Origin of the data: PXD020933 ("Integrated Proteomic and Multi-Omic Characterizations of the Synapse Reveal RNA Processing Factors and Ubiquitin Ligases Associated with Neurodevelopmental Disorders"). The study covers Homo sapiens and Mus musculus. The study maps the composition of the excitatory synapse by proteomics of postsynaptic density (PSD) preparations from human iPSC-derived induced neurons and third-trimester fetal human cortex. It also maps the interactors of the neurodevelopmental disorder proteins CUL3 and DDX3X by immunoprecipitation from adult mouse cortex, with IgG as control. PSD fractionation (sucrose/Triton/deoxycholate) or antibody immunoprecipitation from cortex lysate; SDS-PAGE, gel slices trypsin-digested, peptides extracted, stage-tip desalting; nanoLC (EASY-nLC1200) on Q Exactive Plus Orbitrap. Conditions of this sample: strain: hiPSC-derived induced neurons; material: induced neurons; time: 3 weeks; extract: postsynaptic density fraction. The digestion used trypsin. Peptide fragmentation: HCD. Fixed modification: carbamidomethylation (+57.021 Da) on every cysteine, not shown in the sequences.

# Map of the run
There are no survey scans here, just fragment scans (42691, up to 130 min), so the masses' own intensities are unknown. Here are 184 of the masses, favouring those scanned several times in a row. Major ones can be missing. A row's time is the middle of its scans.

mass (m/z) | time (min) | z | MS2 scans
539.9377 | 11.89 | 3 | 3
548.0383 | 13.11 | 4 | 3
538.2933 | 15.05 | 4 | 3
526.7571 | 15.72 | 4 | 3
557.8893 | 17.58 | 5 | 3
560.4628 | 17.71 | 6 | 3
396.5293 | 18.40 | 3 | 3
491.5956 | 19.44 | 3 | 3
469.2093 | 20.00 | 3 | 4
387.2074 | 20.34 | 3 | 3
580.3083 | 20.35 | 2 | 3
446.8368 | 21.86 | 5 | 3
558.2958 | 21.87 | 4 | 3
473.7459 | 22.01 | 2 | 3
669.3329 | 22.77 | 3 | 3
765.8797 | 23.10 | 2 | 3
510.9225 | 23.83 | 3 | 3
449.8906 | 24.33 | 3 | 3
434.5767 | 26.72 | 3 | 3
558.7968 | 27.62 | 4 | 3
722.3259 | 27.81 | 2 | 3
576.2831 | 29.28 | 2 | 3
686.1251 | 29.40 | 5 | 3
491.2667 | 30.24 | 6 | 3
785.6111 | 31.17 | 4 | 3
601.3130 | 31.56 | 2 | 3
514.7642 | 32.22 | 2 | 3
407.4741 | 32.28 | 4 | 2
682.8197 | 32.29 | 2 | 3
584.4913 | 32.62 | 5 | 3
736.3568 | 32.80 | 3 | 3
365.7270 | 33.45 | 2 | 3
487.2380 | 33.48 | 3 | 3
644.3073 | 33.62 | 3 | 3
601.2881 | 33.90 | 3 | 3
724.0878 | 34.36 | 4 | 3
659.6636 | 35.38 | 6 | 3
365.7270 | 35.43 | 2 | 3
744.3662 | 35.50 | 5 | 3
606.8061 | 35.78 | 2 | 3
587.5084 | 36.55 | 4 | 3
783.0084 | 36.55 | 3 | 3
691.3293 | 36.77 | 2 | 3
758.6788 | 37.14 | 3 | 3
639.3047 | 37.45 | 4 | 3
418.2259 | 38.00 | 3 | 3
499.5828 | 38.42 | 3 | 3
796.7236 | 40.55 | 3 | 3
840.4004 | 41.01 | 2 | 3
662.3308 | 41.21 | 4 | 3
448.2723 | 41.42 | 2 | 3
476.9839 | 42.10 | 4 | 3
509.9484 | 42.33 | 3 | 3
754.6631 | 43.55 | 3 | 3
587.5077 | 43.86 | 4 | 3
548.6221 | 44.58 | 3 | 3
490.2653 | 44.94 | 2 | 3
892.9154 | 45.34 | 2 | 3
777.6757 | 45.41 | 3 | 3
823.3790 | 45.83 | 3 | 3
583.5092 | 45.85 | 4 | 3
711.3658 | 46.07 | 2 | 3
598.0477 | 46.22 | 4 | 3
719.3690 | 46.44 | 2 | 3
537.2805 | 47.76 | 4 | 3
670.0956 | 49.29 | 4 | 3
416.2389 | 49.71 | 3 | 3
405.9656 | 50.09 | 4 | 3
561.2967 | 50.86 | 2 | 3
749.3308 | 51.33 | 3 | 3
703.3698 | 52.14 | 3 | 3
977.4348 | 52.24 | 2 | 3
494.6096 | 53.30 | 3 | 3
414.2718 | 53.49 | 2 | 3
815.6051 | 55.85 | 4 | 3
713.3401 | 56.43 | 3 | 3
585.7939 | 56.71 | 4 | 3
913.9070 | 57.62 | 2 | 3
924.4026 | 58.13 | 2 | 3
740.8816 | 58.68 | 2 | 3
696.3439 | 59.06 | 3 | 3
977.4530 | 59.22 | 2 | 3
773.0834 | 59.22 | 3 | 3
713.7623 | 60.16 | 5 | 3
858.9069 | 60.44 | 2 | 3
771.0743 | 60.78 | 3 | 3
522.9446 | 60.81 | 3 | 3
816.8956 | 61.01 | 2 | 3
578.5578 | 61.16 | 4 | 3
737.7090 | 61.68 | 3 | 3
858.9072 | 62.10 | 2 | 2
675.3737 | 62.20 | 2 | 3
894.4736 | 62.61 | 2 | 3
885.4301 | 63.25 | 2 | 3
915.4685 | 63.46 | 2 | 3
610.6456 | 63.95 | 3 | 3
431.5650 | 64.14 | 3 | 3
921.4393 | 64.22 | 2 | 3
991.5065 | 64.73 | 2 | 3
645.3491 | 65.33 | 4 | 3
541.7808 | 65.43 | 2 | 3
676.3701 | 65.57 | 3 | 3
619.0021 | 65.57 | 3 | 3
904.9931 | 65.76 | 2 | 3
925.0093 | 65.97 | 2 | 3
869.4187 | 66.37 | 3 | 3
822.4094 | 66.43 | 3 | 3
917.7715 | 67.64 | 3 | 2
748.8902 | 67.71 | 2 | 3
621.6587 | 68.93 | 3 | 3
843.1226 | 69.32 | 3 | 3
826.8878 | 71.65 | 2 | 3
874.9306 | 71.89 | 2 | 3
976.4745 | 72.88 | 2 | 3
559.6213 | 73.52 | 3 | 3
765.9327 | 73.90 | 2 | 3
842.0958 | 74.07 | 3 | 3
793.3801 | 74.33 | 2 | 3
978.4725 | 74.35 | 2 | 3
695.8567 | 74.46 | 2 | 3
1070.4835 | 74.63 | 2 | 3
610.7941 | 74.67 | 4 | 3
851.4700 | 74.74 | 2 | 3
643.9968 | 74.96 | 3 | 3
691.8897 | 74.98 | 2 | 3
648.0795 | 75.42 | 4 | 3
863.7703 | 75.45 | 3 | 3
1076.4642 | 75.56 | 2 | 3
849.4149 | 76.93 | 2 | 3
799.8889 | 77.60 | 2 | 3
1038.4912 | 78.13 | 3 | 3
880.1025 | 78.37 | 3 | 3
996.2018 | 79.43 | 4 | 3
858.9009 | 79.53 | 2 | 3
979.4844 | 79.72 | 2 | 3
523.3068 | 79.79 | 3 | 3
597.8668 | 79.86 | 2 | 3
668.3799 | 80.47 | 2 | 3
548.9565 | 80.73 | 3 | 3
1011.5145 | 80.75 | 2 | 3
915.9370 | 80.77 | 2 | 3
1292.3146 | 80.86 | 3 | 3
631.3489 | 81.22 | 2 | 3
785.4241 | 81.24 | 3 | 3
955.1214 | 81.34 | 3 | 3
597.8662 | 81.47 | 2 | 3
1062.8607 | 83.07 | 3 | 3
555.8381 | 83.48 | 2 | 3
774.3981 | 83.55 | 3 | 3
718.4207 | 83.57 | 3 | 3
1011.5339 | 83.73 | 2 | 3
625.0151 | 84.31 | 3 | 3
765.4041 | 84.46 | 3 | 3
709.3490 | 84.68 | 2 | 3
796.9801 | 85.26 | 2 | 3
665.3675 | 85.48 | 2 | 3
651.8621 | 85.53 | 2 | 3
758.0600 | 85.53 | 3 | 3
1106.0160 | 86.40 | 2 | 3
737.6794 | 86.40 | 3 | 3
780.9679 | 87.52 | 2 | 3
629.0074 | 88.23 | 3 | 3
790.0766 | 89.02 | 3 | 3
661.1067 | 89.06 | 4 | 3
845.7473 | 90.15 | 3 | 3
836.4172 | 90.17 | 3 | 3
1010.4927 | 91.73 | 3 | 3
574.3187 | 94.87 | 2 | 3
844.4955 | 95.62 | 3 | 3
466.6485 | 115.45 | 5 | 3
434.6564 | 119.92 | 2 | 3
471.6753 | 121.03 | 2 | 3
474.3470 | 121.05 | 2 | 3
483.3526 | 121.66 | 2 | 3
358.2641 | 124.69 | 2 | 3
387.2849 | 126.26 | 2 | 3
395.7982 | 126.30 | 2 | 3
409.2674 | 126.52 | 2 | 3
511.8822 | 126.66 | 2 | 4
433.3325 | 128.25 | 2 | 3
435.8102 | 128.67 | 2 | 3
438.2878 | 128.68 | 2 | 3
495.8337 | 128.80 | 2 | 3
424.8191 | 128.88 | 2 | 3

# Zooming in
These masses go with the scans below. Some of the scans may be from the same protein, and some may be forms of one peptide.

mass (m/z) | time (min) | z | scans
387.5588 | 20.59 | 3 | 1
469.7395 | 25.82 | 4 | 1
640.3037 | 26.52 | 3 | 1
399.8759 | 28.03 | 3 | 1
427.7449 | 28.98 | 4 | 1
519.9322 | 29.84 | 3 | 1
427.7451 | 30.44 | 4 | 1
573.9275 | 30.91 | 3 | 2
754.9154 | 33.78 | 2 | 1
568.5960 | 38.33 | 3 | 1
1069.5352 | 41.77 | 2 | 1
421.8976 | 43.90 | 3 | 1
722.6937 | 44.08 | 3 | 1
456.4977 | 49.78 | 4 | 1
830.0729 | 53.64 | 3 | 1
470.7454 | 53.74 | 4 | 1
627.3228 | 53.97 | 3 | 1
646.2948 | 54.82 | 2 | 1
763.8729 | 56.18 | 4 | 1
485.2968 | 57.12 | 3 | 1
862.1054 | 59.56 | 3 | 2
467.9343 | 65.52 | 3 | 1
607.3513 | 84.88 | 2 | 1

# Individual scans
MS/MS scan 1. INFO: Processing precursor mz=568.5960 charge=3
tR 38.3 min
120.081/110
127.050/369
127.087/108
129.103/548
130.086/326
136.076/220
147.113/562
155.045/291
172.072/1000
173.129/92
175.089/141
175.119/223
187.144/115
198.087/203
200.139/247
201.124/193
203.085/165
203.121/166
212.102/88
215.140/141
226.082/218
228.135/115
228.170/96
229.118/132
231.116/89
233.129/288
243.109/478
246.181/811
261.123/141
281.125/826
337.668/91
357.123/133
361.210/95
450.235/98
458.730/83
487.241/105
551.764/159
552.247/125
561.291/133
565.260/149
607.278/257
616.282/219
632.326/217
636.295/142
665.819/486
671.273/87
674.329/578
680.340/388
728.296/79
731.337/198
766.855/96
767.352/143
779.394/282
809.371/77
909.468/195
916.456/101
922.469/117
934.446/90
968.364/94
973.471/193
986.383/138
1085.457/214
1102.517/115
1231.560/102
Possible sequences: {"GNAMVEEGHFAAEDVK": "99%"}
Protein: Spectrin alpha chain, non-erythrocytic 1 (SPTAN1, Q13813)
Ions assigned:
mz,ion
120.08,immonium F
129.10,y1-H2O
130.09,y1-NH3
147.11,y1
155.05,b2-NH3
172.07,b2
175.09,internal AM-CO
201.12,internal VE-CO
203.09,internal AM
203.12,internal MV-CO
226.08,b3-NH3
228.17,y2-H2O
229.12,internal VE
231.12,internal MV
243.11,b3
246.18,y2
357.12,b4-NH3
361.21,y3
458.73,y8^2
487.24,y9^2
551.76,y10^2
561.29,y5
607.28,y11-H2O^2
616.28,y11^2
632.33,y6
665.82,y12^2
731.34,y13^2
766.86,y14^2
767.35,y14^2 iso1
779.39,y7
916.46,y8
973.47,y9
1102.52,y10
1231.56,y11

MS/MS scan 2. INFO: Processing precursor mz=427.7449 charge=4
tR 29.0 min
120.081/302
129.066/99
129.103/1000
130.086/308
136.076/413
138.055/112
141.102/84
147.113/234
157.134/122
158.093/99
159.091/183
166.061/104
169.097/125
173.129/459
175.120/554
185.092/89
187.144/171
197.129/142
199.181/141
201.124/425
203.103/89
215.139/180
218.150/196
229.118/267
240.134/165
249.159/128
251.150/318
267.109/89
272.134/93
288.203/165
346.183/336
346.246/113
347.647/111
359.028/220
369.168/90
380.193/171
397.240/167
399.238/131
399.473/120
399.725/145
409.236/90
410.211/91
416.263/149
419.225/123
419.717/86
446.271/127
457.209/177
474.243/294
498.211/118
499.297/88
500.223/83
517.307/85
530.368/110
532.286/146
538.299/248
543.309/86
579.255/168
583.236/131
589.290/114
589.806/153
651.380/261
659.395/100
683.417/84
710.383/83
Possible sequences: {"LHELNQKWEALKAK": "99%"}
Protein: Spectrin alpha chain, non-erythrocytic 1 (SPTAN1, Q13813)
Ions assigned:
mz,ion
129.10,y1-H2O
130.09,y1-NH3
147.11,y1
159.09,immonium W
201.12,y2-NH3
218.15,y2
251.15,b2
346.25,y3
380.19,b3
399.47,y13^4
399.73,y13^4 iso1
530.37,y5
589.81,b9^2

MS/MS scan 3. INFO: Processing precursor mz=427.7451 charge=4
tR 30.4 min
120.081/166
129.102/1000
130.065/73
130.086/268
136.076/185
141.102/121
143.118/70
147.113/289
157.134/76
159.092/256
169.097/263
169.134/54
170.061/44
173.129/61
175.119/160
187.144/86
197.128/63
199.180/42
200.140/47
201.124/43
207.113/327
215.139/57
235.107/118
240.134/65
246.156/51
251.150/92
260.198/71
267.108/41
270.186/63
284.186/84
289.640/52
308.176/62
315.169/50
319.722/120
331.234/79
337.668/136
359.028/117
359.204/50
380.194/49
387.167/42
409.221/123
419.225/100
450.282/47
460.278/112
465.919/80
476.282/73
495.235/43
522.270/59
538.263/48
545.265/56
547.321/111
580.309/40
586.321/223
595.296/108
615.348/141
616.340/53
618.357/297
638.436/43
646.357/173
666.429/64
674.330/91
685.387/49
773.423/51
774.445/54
Possible sequences: {"AKLHELNQKWEALK": "99%"}
Protein: Spectrin alpha chain, non-erythrocytic 1 (SPTAN1, Q13813)
Ions assigned:
mz,ion
129.10,y1-H2O
130.09,y1-NH3
147.11,y1
159.09,immonium W
200.14,b2
260.20,y2
315.17,y5-NH3^2
331.23,y3
380.19,internal LHE
387.17,internal WEA
450.28,b4
460.28,y4
465.92,y11^3
616.34,b10-NH3^2
646.36,y5
774.45,y6

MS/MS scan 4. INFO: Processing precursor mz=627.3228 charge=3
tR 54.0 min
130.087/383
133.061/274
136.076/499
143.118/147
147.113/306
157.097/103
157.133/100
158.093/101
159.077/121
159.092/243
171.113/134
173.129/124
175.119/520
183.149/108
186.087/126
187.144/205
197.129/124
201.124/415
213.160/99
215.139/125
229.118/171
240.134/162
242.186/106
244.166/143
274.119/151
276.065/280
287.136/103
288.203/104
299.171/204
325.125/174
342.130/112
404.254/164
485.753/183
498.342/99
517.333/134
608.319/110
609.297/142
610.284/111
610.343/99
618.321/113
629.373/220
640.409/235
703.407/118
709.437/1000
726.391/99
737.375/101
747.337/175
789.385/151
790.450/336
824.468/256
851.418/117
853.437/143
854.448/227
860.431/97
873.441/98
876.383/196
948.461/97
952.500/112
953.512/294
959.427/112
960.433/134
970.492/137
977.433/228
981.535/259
Possible sequences: {"FNRDVDETISWIKEK": "99%"}
Protein: Spectrin alpha chain, non-erythrocytic 1 (SPTAN1, Q13813)
Ions assigned:
mz,ion
130.09,y1-NH3
147.11,y1
159.09,immonium W
404.25,y3
517.33,y4
703.41,y5
747.34,b6
790.45,y6
876.38,b7
959.43,b8-H2O
960.43,b8-H2O iso1
977.43,b8

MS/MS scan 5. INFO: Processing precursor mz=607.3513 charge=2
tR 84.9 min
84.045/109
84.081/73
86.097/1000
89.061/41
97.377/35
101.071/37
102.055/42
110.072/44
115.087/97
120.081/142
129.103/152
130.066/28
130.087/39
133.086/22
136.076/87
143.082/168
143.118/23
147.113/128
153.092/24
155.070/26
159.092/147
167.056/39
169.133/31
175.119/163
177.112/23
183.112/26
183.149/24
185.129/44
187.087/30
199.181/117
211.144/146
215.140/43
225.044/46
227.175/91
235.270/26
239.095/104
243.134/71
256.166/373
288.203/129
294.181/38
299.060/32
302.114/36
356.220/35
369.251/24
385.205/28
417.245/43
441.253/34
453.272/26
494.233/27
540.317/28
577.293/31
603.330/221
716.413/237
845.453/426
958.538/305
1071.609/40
Possible sequences: {"AALLELWELR": "99%"}
Protein: Spectrin alpha chain, non-erythrocytic 1 (SPTAN1, Q13813)
Ions assigned:
mz,ion
84.05,immonium E-H2O
86.10,immonium L/I
102.06,immonium E
115.09,a2
143.08,b2
159.09,immonium W
175.12,y1
185.13,internal AL
199.18,internal LL-CO
215.14,internal LE-CO
227.18,internal LL
243.13,internal LE
256.17,b3
288.20,y2
356.22,internal LLE
369.25,b4
417.25,y3
603.33,y4
716.41,y5
845.45,y6
958.54,y7

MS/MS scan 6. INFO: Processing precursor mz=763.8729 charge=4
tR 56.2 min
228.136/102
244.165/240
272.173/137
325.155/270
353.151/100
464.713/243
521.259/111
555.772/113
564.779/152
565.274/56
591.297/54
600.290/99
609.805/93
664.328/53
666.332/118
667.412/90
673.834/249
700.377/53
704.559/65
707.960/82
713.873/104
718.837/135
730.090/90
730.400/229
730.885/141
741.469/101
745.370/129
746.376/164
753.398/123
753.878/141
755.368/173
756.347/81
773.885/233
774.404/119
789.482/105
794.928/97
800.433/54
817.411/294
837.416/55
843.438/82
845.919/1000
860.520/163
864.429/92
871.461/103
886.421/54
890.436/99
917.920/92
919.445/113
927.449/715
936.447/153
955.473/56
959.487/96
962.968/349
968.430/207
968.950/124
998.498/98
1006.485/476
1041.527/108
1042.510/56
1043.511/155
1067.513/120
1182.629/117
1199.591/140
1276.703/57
Possible sequences: {"KHEALM[Oxidation]SDLSAYGSSIQALREQAQSCR": "90%"}
Protein: Spectrin alpha chain, non-erythrocytic 1 (SPTAN1, Q13813)
Ions assigned:
mz,ion
464.71,b8^2
521.26,b9^2
555.77,b10-H2O^2
600.29,b11^2
609.81,y10^2
673.83,y11^2
773.89,y13^2
817.41,y14^2
845.92,y15^2
927.45,y16^2
962.97,y17^2
1006.49,y18^2

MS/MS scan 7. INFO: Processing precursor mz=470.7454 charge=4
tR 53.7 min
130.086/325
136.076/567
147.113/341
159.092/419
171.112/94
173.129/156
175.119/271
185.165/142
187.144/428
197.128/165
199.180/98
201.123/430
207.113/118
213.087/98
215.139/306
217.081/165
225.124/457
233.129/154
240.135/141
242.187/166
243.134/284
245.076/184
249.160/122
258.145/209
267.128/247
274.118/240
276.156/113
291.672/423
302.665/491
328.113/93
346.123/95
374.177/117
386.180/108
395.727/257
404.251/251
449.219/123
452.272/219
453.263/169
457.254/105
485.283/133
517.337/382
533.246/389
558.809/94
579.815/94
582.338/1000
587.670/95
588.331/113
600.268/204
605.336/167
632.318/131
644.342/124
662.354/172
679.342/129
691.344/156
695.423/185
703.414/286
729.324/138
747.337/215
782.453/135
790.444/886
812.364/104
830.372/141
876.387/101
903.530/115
The same neutral mass as scan 4, in a different charge state and at about the same time. The peaks in common include that scan's b6, b7, y1, y3, y4, y5 and y6.
Possible sequences: {"FNRDVDETISWIKEK": "99%"}
Protein: Spectrin alpha chain, non-erythrocytic 1 (SPTAN1, Q13813)
Ions assigned:
mz,ion
130.09,y1-NH3
147.11,y1
159.09,immonium W
258.15,y2-H2O
267.13,b4^2
276.16,y2
328.11,internal DET-H2O
346.12,internal DET
374.18,b6^2
386.18,internal NRD
395.73,y6^2
404.25,y3
452.27,y7^2
517.34,y4
533.25,b4
632.32,b5
703.41,y5
747.34,b6
790.44,y6
876.39,b7
903.53,y7

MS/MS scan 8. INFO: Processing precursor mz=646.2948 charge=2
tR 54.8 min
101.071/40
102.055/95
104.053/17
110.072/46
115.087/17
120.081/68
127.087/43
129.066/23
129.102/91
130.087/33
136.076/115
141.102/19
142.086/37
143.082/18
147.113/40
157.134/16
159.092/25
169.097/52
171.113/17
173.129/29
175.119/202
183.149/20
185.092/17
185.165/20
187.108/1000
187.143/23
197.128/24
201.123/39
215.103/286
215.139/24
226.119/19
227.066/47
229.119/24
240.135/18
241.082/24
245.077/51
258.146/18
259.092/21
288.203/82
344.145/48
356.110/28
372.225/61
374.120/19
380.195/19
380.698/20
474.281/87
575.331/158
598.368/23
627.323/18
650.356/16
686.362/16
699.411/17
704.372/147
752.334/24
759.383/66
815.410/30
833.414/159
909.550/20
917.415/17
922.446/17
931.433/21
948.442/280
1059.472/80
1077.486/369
Possible sequences: {"DVEDEETWIR": "99%"}
Protein: Spectrin alpha chain, non-erythrocytic 1 (SPTAN1, Q13813)
Ions assigned:
mz,ion
102.06,immonium E
159.09,immonium W
175.12,y1
187.11,a2
201.12,internal VE-CO
215.10,b2
227.07,internal ED-H2O
229.12,internal VE
241.08,internal EE-H2O
245.08,internal ED
259.09,internal EE
288.20,y2
344.15,b3
356.11,internal EDE-H2O
374.12,internal EDE
474.28,y3
575.33,y4
686.36,y5-H2O
704.37,y5
815.41,y6-H2O
833.41,y6
948.44,y7
1059.47,y8-H2O
1077.49,y8

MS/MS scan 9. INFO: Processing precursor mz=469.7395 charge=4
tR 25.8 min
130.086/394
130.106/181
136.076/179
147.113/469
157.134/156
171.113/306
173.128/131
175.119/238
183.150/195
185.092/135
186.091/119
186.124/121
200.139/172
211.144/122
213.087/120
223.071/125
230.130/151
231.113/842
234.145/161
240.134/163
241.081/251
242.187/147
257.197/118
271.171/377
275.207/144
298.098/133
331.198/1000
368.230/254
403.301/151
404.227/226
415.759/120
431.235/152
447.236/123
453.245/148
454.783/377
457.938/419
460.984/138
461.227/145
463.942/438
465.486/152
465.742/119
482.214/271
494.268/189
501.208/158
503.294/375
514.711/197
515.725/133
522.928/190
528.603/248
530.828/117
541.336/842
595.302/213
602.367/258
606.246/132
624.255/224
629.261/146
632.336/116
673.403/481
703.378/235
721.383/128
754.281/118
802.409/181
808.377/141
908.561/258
Possible sequences: {"QFQDAGHFDAENIKKK": "90%"}
Protein: Spectrin alpha chain, non-erythrocytic 1 (SPTAN1, Q13813)
Ions assigned:
mz,ion
130.09,y1-NH3
147.11,y1
257.20,y2-H2O
275.21,y2
403.30,y3
415.76,y7^2
453.25,y12^3
465.49,precursor-NH3^4
501.21,b4-H2O
514.71,b9-H2O^2
629.26,b6-H2O

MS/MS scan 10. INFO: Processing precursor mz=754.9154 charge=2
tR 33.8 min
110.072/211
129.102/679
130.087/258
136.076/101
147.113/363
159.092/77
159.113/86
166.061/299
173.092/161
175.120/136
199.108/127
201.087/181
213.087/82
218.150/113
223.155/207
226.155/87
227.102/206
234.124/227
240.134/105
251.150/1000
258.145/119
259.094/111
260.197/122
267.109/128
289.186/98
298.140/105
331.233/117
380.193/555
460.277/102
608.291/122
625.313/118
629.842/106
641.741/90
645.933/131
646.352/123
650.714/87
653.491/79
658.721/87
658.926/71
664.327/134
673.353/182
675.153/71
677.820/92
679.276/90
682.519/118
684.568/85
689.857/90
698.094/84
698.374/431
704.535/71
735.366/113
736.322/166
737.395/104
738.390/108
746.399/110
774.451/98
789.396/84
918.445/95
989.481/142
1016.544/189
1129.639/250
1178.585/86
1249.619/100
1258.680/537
Against scan 2, this peptide measures about 199.13 Da lighter. The peaks in common include scan 2's b2, b3 and y1. Shifted by that mass: that scan's y5 to 331.23 (y3 here).
Possible sequences: {"LHELNQKWEALK": "99%"}
Protein: Spectrin alpha chain, non-erythrocytic 1 (SPTAN1, Q13813)
Ions assigned:
mz,ion
110.07,immonium H
129.10,y1-H2O
130.09,y1-NH3
147.11,y1
159.09,immonium W
173.09,internal EA-CO
201.09,internal EA
223.16,a2
251.15,b2
260.20,y2
267.11,internal HE
331.23,y3
380.19,b3
460.28,y4
625.31,b10^2
629.84,y10^2
646.35,y5
673.35,b11-NH3^2
689.86,y11-NH3^2
698.37,y11^2
746.40,precursor-NH3^2
774.45,y6
1016.54,y8
1129.64,y9
1178.59,b9
1249.62,b10
1258.68,y10

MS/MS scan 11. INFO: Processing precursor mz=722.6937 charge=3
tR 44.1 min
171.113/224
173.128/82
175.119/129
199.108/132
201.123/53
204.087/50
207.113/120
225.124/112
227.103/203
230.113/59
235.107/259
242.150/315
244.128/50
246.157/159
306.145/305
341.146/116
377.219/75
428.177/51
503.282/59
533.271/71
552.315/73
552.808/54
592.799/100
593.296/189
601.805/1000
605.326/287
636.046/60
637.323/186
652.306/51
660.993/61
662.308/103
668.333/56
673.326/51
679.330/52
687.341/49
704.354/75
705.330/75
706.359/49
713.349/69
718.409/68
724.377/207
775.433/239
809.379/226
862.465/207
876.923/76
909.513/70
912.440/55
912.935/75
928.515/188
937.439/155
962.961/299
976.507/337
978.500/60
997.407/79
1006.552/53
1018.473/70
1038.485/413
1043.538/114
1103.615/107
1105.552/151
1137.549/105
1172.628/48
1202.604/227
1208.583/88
Possible sequences: {"LQTASDESYKDPTNIQLS[Formyl]K": "40%"}
Protein: a variant or close relative of Spectrin alpha chain, non-erythrocytic 1 (SPTAN1, Q13813), if the peptide is right
Ions assigned:
mz,ion
225.12,b2-NH3
242.15,b2
244.13,y2-H2O
503.28,y4
876.92,y15^2
912.44,y16^2
912.94,y16^2 iso1
928.52,y8
962.96,y17^2
1018.47,y18-NH3^2
1043.54,y9

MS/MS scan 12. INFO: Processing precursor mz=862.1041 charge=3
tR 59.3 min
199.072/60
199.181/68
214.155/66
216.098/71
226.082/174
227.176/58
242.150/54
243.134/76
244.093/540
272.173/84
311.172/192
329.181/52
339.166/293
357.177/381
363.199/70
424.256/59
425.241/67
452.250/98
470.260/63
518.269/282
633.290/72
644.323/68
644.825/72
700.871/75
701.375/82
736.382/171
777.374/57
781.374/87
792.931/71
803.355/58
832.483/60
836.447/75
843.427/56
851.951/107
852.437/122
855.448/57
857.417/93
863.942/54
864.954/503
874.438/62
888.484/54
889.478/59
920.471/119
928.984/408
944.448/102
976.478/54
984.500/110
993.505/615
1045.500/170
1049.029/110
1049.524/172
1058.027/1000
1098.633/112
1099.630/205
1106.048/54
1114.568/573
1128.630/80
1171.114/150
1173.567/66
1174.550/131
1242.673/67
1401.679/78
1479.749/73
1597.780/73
Possible sequences: {"ENLLEEQGSIALRQEQIDNQTR": "99%"}
Protein: Spectrin alpha chain, non-erythrocytic 1 (SPTAN1, Q13813)
Ions assigned:
mz,ion
199.18,internal LL-CO
214.16,internal QI-CO
216.10,a2
226.08,b2-H2O
227.18,internal LL
242.15,internal QI
243.13,internal LE
244.09,b2
329.18,a3
339.17,b3-H2O
357.18,b3
452.25,b4-H2O
470.26,b4
518.27,y4
633.29,y5
644.32,y10^2
644.83,y10^2 iso1
700.87,y11^2
701.38,y11^2 iso1
736.38,y12^2
792.93,y13^2
836.45,y14^2
857.42,y7-NH3
864.95,y15^2
874.44,y7
920.47,y16-NH3^2
928.98,y16^2
984.50,y17-H2O^2
993.51,y17^2
1049.03,y18-H2O^2
1049.52,y18-H2O^2 iso1
1058.03,y18^2
1106.05,y19-NH3^2
1114.57,y19^2
1171.11,y20^2

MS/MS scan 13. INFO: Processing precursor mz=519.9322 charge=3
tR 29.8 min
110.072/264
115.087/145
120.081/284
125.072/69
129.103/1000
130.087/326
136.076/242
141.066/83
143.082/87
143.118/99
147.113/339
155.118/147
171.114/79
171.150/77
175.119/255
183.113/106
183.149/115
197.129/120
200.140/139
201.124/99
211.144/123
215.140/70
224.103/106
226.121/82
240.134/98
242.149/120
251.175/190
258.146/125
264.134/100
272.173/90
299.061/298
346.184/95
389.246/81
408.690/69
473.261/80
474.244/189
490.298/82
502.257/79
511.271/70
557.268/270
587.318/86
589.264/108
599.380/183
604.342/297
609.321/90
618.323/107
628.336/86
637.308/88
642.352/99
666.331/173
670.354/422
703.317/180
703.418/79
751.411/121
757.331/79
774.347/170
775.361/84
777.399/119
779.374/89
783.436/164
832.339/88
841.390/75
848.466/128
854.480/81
Possible sequences: {"HQ[Deamidated]ALQAEIAGHEPR": "30%", "HQALQ[Deamidated]AEIAGHEPR": "10%"}
Positional isomers that this scan does not fully resolve.
Protein: Spectrin alpha chain, non-erythrocytic 1 (SPTAN1, Q13813), if the peptide is right
Ions assigned (top candidate):
mz,ion
110.07,immonium H
175.12,y1
226.12,b4^2
272.17,y2
474.24,y13^3
666.33,y6
779.37,b7

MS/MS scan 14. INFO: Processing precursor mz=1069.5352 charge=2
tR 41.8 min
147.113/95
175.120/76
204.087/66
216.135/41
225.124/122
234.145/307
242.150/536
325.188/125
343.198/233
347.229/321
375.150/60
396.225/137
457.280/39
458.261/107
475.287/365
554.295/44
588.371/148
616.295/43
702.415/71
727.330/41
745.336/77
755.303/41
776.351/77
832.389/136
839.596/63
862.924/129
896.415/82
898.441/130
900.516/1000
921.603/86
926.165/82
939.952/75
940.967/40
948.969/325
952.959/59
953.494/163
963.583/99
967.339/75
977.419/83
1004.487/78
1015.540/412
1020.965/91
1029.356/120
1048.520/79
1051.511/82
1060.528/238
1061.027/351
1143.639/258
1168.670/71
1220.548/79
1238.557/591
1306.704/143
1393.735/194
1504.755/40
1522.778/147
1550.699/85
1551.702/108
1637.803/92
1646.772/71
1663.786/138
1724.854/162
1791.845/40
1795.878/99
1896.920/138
Possible sequences: {"LQTASDESYKDPTNIQLSK": "99%"}
Protein: a variant or close relative of Spectrin alpha chain, non-erythrocytic 1 (SPTAN1, Q13813)
Ions assigned:
mz,ion
147.11,y1
216.14,y2-H2O
225.12,b2-NH3
234.15,y2
242.15,b2
325.19,b3-H2O
343.20,b3
347.23,y3
375.15,internal TASD
396.23,b4-H2O
457.28,y4-H2O
458.26,y4-NH3
475.29,y4
554.30,internal PTNIQ
588.37,y5
616.30,b6
702.42,y6
727.33,b7-H2O
745.34,b7
832.39,b15^2
862.92,y15^2
896.42,b16^2
898.44,y16^2
900.52,y8
939.95,y17-H2O^2
948.97,y17^2
952.96,b17^2
977.42,b9-H2O
1004.49,y18-NH3^2
1015.54,y9
1060.53,precursor-H2O^2
1061.03,precursor-NH3^2
1143.64,y10
1220.55,b11-H2O
1238.56,b11
1306.70,y11
1393.74,y12
1504.76,y13-H2O
1522.78,y13
1550.70,b14
1551.70,b14 iso1
1637.80,y14
1646.77,b15-NH3
1663.79,b15
1724.85,y15
1791.85,b16
1795.88,y16
1896.92,y17

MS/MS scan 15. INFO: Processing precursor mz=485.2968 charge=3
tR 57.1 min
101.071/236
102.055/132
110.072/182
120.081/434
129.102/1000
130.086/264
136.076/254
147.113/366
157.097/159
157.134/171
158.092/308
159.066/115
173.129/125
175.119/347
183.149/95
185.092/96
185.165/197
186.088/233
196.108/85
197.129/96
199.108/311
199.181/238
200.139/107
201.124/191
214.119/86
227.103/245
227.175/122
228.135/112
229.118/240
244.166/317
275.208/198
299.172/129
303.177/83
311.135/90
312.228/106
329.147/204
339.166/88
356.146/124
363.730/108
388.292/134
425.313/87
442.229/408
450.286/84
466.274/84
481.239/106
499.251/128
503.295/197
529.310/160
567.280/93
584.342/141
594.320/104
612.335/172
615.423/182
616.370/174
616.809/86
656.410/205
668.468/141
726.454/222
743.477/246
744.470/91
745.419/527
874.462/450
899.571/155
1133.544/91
Possible sequences: {"[Formyl]-GKDLIGVQNLLKK": "90%"}
Protein: Spectrin alpha chain, non-erythrocytic 1 (SPTAN1, Q13813)
Ions assigned:
mz,ion
101.07,immonium Q
129.10,y1-H2O
130.09,y1-NH3
147.11,y1
196.11,b2-H2O
214.12,b2
275.21,y2
311.14,b3-H2O
329.15,b3
363.73,y6-NH3^2
388.29,y3
442.23,b4
450.29,y8^2
584.34,a6
594.32,b6-H2O
612.34,b6
615.42,y5
726.45,y6-NH3
743.48,y6
899.57,y8

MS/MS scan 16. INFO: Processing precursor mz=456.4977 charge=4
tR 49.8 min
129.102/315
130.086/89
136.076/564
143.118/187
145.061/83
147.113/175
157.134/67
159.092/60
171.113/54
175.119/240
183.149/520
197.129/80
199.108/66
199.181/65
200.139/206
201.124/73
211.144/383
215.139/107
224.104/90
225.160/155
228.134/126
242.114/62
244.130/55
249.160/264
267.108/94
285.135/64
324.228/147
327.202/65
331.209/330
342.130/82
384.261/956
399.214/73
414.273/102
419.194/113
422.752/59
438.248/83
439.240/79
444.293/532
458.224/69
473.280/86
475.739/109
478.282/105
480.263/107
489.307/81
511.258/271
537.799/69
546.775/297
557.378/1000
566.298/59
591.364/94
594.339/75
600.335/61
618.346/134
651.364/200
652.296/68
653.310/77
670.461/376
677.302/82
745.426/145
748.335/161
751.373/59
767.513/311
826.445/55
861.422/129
Possible sequences: {"HEGLERDLAALEDKVK": "90%"}
Protein: Spectrin alpha chain, non-erythrocytic 1 (SPTAN1, Q13813)
Ions assigned:
mz,ion
129.10,y1-H2O
130.09,y1-NH3
147.11,y1
267.11,b2
419.19,b7^2
475.74,b8^2
489.31,y4
511.26,b9^2
546.78,b10^2
600.34,y5-H2O
618.35,y5

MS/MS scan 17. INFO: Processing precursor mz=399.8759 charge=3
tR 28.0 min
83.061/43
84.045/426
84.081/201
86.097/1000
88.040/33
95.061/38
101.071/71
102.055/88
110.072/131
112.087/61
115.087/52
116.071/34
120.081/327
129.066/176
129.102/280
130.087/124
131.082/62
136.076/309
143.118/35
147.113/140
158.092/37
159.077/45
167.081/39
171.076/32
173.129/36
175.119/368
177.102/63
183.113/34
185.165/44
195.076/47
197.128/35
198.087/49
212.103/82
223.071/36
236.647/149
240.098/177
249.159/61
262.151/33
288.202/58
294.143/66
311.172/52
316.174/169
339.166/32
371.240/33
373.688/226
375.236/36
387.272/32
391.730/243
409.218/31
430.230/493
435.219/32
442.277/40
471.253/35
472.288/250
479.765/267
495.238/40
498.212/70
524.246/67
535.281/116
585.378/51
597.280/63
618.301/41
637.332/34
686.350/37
Possible sequences: {"[Gln->pyro-Glu]-QQVLDRYHR": "99%"}
Protein: Spectrin alpha chain, non-erythrocytic 1 (SPTAN1, Q13813)
Ions assigned:
mz,ion
84.05,a1
86.10,immonium L/I
88.04,immonium D
101.07,immonium Q
110.07,immonium H
112.09,immonium R-NH3
136.08,immonium Y
158.09,y1-NH3
175.12,y1
212.10,a2
223.07,b2-NH3
240.10,b2
311.17,a3
316.17,y4^2
339.17,b3
373.69,y5^2
430.23,y6^2
435.22,b4-NH3
471.25,y7-NH3^2
479.77,y7^2
535.28,y8-NH3^2

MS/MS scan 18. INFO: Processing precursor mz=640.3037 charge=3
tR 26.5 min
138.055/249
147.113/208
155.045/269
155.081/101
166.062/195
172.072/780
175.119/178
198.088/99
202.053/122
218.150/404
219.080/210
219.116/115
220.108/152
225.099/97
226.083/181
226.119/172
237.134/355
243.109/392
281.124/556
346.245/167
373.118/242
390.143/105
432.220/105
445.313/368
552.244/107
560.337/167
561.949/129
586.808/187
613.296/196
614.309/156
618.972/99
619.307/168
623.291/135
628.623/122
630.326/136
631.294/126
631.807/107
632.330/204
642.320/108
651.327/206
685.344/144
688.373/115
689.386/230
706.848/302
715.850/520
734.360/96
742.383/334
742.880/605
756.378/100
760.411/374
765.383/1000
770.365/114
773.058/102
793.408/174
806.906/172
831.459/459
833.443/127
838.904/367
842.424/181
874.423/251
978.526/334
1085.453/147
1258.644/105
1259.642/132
Against scan 1, this peptide measures about 215.12 Da heavier. Shared peaks include that scan's b2, b3 and y1. Shifted by that mass, divided by the ion's charge: scan 1's y13^2 to 838.90 (y15^2 here), y14^2 to 874.42 (y16^2 here).
Possible sequences: {"GNAM[Oxidation]VEEGHFAAEDVKAK": "99%"}
Protein: Spectrin alpha chain, non-erythrocytic 1 (SPTAN1, Q13813)
Ions assigned:
mz,ion
147.11,y1
155.05,b2-NH3
172.07,b2
218.15,y2
219.08,internal AM[Oxidation]
225.10,b3-H2O
226.08,b3-NH3
243.11,b3
346.25,y3
373.12,b4-NH3
390.14,b4
445.31,y4
560.34,y5
586.81,y11^2
618.97,precursor-CH4SO^3
619.31,precursor-CH4SO^3 iso1
642.32,y12-H2O^2
651.33,y12^2
689.39,y6
706.85,y13-H2O^2
715.85,y13^2
756.38,y14-H2O^2
765.38,y14^2
806.91,y15-CH4SO^2
831.46,y8
838.90,y15^2
842.42,y16-CH4SO^2
874.42,y16^2
978.53,y9

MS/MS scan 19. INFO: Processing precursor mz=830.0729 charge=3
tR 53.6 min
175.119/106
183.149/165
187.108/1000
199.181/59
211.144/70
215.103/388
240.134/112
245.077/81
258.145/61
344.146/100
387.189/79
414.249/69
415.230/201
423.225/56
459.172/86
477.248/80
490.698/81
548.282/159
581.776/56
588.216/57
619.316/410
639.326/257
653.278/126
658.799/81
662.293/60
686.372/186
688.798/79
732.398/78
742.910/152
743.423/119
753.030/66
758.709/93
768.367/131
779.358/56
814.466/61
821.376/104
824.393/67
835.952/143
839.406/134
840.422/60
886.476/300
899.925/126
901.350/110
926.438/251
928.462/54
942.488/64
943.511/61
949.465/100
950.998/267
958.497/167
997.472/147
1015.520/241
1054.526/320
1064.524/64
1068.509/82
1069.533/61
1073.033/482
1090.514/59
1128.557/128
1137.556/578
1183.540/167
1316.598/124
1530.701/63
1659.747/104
Relative to scan 8, this peptide measures about 1196.62 Da heavier. Recurring here: scan 8's b2, b3 and y1.
Possible sequences: {"DVEDEETWIREKEPIAASTNR": "99%"}
Protein: Spectrin alpha chain, non-erythrocytic 1 (SPTAN1, Q13813)
Ions assigned:
mz,ion
175.12,y1
183.15,internal PI-CO
187.11,a2
211.14,internal PI
215.10,b2
240.13,internal EK-H2O
245.08,internal ED
258.15,internal EK
344.15,b3
387.19,internal EKE
414.25,internal REK
415.23,y8^2
459.17,b4
548.28,y5
588.22,b5
619.32,y6
686.37,y12^2
732.40,y7
742.91,y13^2
758.71,y19^3
821.38,b13-H2O^2
824.39,precursor-NH3^3
835.95,y14^2
886.48,y15^2
926.44,b15-H2O^2
942.49,y16-NH3^2
951.00,y16^2
958.50,y9
997.47,b17-H2O^2
1015.52,y17^2
1064.52,y18-NH3^2
1073.03,y18^2
1128.56,y19-H2O^2
1137.56,y19^2
1530.70,b12
1659.75,b13

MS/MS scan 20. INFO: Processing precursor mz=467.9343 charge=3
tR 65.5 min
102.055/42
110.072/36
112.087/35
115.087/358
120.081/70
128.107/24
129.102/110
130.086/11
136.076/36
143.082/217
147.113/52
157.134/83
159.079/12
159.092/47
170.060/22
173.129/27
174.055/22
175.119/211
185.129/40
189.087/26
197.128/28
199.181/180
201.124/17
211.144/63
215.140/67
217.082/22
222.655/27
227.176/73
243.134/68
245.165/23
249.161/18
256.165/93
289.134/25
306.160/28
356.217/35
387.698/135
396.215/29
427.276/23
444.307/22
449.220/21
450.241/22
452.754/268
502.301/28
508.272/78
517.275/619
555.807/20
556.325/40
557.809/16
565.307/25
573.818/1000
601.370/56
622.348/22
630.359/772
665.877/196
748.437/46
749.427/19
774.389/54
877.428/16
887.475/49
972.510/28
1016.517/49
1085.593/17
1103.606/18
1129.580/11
Against scan 5, this peptide measures about 188.09 Da heavier. The peaks in common include scan 5's b2, b3 and y1.
Possible sequences: {"AALLELW[Dioxidation]ELRR": "90%"}
Protein: Spectrin alpha chain, non-erythrocytic 1 (SPTAN1, Q13813)
Ions assigned:
mz,ion
102.06,immonium E
112.09,immonium R-NH3
115.09,a2
143.08,b2
157.13,internal AL-CO
159.09,immonium W
175.12,y1
185.13,internal AL
199.18,internal LL-CO
215.14,internal LE-CO
222.66,y3^2
227.18,internal LL
243.13,internal LE
256.17,b3
356.22,internal LLE
387.70,y5-NH3^2
396.22,y5^2
427.28,y3-NH3
444.31,y3
452.75,y6^2
508.27,y7-H2O^2
517.28,y7^2
556.33,y4-NH3
565.31,y8-NH3^2
573.82,y8^2
630.36,y9^2
665.88,y10^2
774.39,y5-NH3
887.48,y6-NH3
1016.52,y7-NH3

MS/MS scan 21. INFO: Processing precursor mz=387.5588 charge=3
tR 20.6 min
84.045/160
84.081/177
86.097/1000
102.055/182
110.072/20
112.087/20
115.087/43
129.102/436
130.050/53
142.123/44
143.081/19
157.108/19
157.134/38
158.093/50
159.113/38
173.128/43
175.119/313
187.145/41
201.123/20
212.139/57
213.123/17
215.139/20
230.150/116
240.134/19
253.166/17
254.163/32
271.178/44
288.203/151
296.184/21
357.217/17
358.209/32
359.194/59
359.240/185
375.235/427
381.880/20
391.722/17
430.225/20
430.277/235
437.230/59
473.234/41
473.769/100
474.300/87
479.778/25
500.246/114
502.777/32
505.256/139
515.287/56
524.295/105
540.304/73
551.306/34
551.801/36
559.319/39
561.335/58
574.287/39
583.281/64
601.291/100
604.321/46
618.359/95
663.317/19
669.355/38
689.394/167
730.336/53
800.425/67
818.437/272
Possible sequences: {"ITKEAGSVSLR": "99%"}
Protein: Spectrin alpha chain, non-erythrocytic 1 (SPTAN1, Q13813)
Ions assigned:
mz,ion
84.05,immonium E-H2O
84.08,immonium K-NH3
86.10,immonium L/I
102.06,immonium E
112.09,immonium R-NH3
157.11,y1-H2O
158.09,y1-NH3
173.13,internal SL-CO
175.12,y1
187.15,a2
201.12,internal SL
212.14,internal TK-H2O
215.14,b2
230.15,internal TK
271.18,y2-NH3
288.20,y2
358.21,y3-NH3
359.19,internal TKE
375.24,y3
381.88,precursor-NH3^3
473.77,y9^2
474.30,y4
515.29,y10-H2O^2
524.30,y10^2
561.34,y5
618.36,y6
669.36,b7-H2O
689.39,y7
800.43,y8-H2O
818.44,y8
Likely interfering peptide: LRDDTEAAIR, 3+, precursor 387.21. Ions: y3 359.24, y4 430.28, b4 500.25, y5 559.32, b5 601.29, b6 730.34

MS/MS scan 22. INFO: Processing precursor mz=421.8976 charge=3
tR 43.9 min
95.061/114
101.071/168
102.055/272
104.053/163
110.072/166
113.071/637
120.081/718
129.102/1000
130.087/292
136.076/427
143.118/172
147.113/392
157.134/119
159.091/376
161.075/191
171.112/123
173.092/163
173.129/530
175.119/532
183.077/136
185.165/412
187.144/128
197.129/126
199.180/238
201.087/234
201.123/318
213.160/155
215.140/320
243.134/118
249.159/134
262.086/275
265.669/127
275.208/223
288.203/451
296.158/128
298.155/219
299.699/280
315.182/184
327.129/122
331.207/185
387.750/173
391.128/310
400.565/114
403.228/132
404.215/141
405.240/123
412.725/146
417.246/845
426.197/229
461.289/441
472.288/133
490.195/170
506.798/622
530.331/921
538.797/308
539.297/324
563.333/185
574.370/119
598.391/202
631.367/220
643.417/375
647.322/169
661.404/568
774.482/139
Possible sequences: {"M[Oxidation]NEVISLWKK": "99%"}
Protein: Spectrin alpha chain, non-erythrocytic 1 (SPTAN1, Q13813)
Ions assigned:
mz,ion
102.06,immonium E
104.05,immonium M
129.10,y1-H2O
130.09,y1-NH3
147.11,y1
159.09,immonium W
262.09,b2
275.21,y2
327.13,b3-CH4SO
331.21,y5^2
387.75,y6^2
391.13,b3
400.57,precursor-CH4SO^3
426.20,b4-CH4SO
461.29,y3
490.20,b4
574.37,y4
661.40,y5
774.48,y6

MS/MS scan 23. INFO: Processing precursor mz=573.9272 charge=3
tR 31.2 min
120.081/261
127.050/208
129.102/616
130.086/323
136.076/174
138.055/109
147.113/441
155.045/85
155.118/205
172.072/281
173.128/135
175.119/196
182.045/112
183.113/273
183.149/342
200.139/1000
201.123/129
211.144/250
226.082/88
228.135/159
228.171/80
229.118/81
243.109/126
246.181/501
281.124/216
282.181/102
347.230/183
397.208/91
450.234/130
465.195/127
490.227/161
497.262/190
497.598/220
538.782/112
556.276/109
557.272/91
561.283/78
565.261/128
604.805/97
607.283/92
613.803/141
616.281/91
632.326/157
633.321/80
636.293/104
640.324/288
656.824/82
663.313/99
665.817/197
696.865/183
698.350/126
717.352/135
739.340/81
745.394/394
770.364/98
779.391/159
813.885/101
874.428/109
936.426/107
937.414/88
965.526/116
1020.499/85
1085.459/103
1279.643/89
Against scan 1, the neutral mass is about 15.99 Da heavier. Shared peaks include scan 1's b3, y1, y2, y5, y6, y7, y11^2 and y12^2. Shifted by that mass, divided by the ion's charge: that scan's y13^2 to 739.34.
Possible sequences: {"GNAM[Oxidation]VEEGHFAAEDVK": "99%"}
Protein: Spectrin alpha chain, non-erythrocytic 1 (SPTAN1, Q13813)
Ions assigned:
mz,ion
120.08,immonium F
129.10,y1-H2O
130.09,y1-NH3
147.11,y1
155.05,b2-NH3
172.07,b2
226.08,b3-NH3
228.17,y2-H2O
243.11,b3
246.18,y2
561.28,y5
607.28,y11-H2O^2
616.28,y11^2
632.33,y6
665.82,y12^2
739.34,y13^2
779.39,y7

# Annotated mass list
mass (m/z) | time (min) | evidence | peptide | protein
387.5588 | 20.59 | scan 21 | ITKEAGSVSLR | SPTAN1
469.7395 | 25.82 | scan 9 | QFQDAGHFDAENIKKK | SPTAN1
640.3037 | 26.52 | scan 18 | GNAM[Oxidation]VEEGHFAAEDVKAK | SPTAN1
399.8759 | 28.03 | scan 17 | [Gln->pyro-Glu]-QQVLDRYHR | SPTAN1
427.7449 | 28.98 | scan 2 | LHELNQKWEALKAK | SPTAN1
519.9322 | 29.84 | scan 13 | HQ[Deamidated]ALQAEIAGHEPR (only a guess) | SPTAN1, if the peptide is right
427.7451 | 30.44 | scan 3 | AKLHELNQKWEALK | SPTAN1
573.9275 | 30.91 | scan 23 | GNAM[Oxidation]VEEGHFAAEDVK | SPTAN1
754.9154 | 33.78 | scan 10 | LHELNQKWEALK | SPTAN1
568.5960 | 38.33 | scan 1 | GNAMVEEGHFAAEDVK | SPTAN1
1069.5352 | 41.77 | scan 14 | LQTASDESYKDPTNIQLSK | a variant or close relative of SPTAN1
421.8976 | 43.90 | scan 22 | M[Oxidation]NEVISLWKK | SPTAN1
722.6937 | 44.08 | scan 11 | LQTASDESYKDPTNIQLS[Formyl]K (only a guess) | a variant or close relative of SPTAN1, if the peptide is right
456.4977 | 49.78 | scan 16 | HEGLERDLAALEDKVK | SPTAN1
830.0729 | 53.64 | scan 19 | DVEDEETWIREKEPIAASTNR | SPTAN1
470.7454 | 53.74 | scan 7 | FNRDVDETISWIKEK | SPTAN1
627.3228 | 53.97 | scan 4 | FNRDVDETISWIKEK | SPTAN1
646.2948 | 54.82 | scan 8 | DVEDEETWIR | SPTAN1
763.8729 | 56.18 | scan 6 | KHEALM[Oxidation]SDLSAYGSSIQALREQAQSCR | SPTAN1
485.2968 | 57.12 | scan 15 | [Formyl]-GKDLIGVQNLLKK | SPTAN1
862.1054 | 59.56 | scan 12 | ENLLEEQGSIALRQEQIDNQTR | SPTAN1
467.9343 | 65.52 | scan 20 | AALLELW[Dioxidation]ELRR | SPTAN1
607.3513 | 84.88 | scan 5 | AALLELWELR | SPTAN1

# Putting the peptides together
- Scans 1, 2, 3, 4, 5, 6, 7, 8, 9, 10, 12, 14, 15, 16, 17, 18, 19, 20, 21, 22 and 23: 19 peptides of Spectrin alpha chain, non-erythrocytic 1 (SPTAN1, Q13813) or of its close relatives. Scans 11 and 13 may belong here too.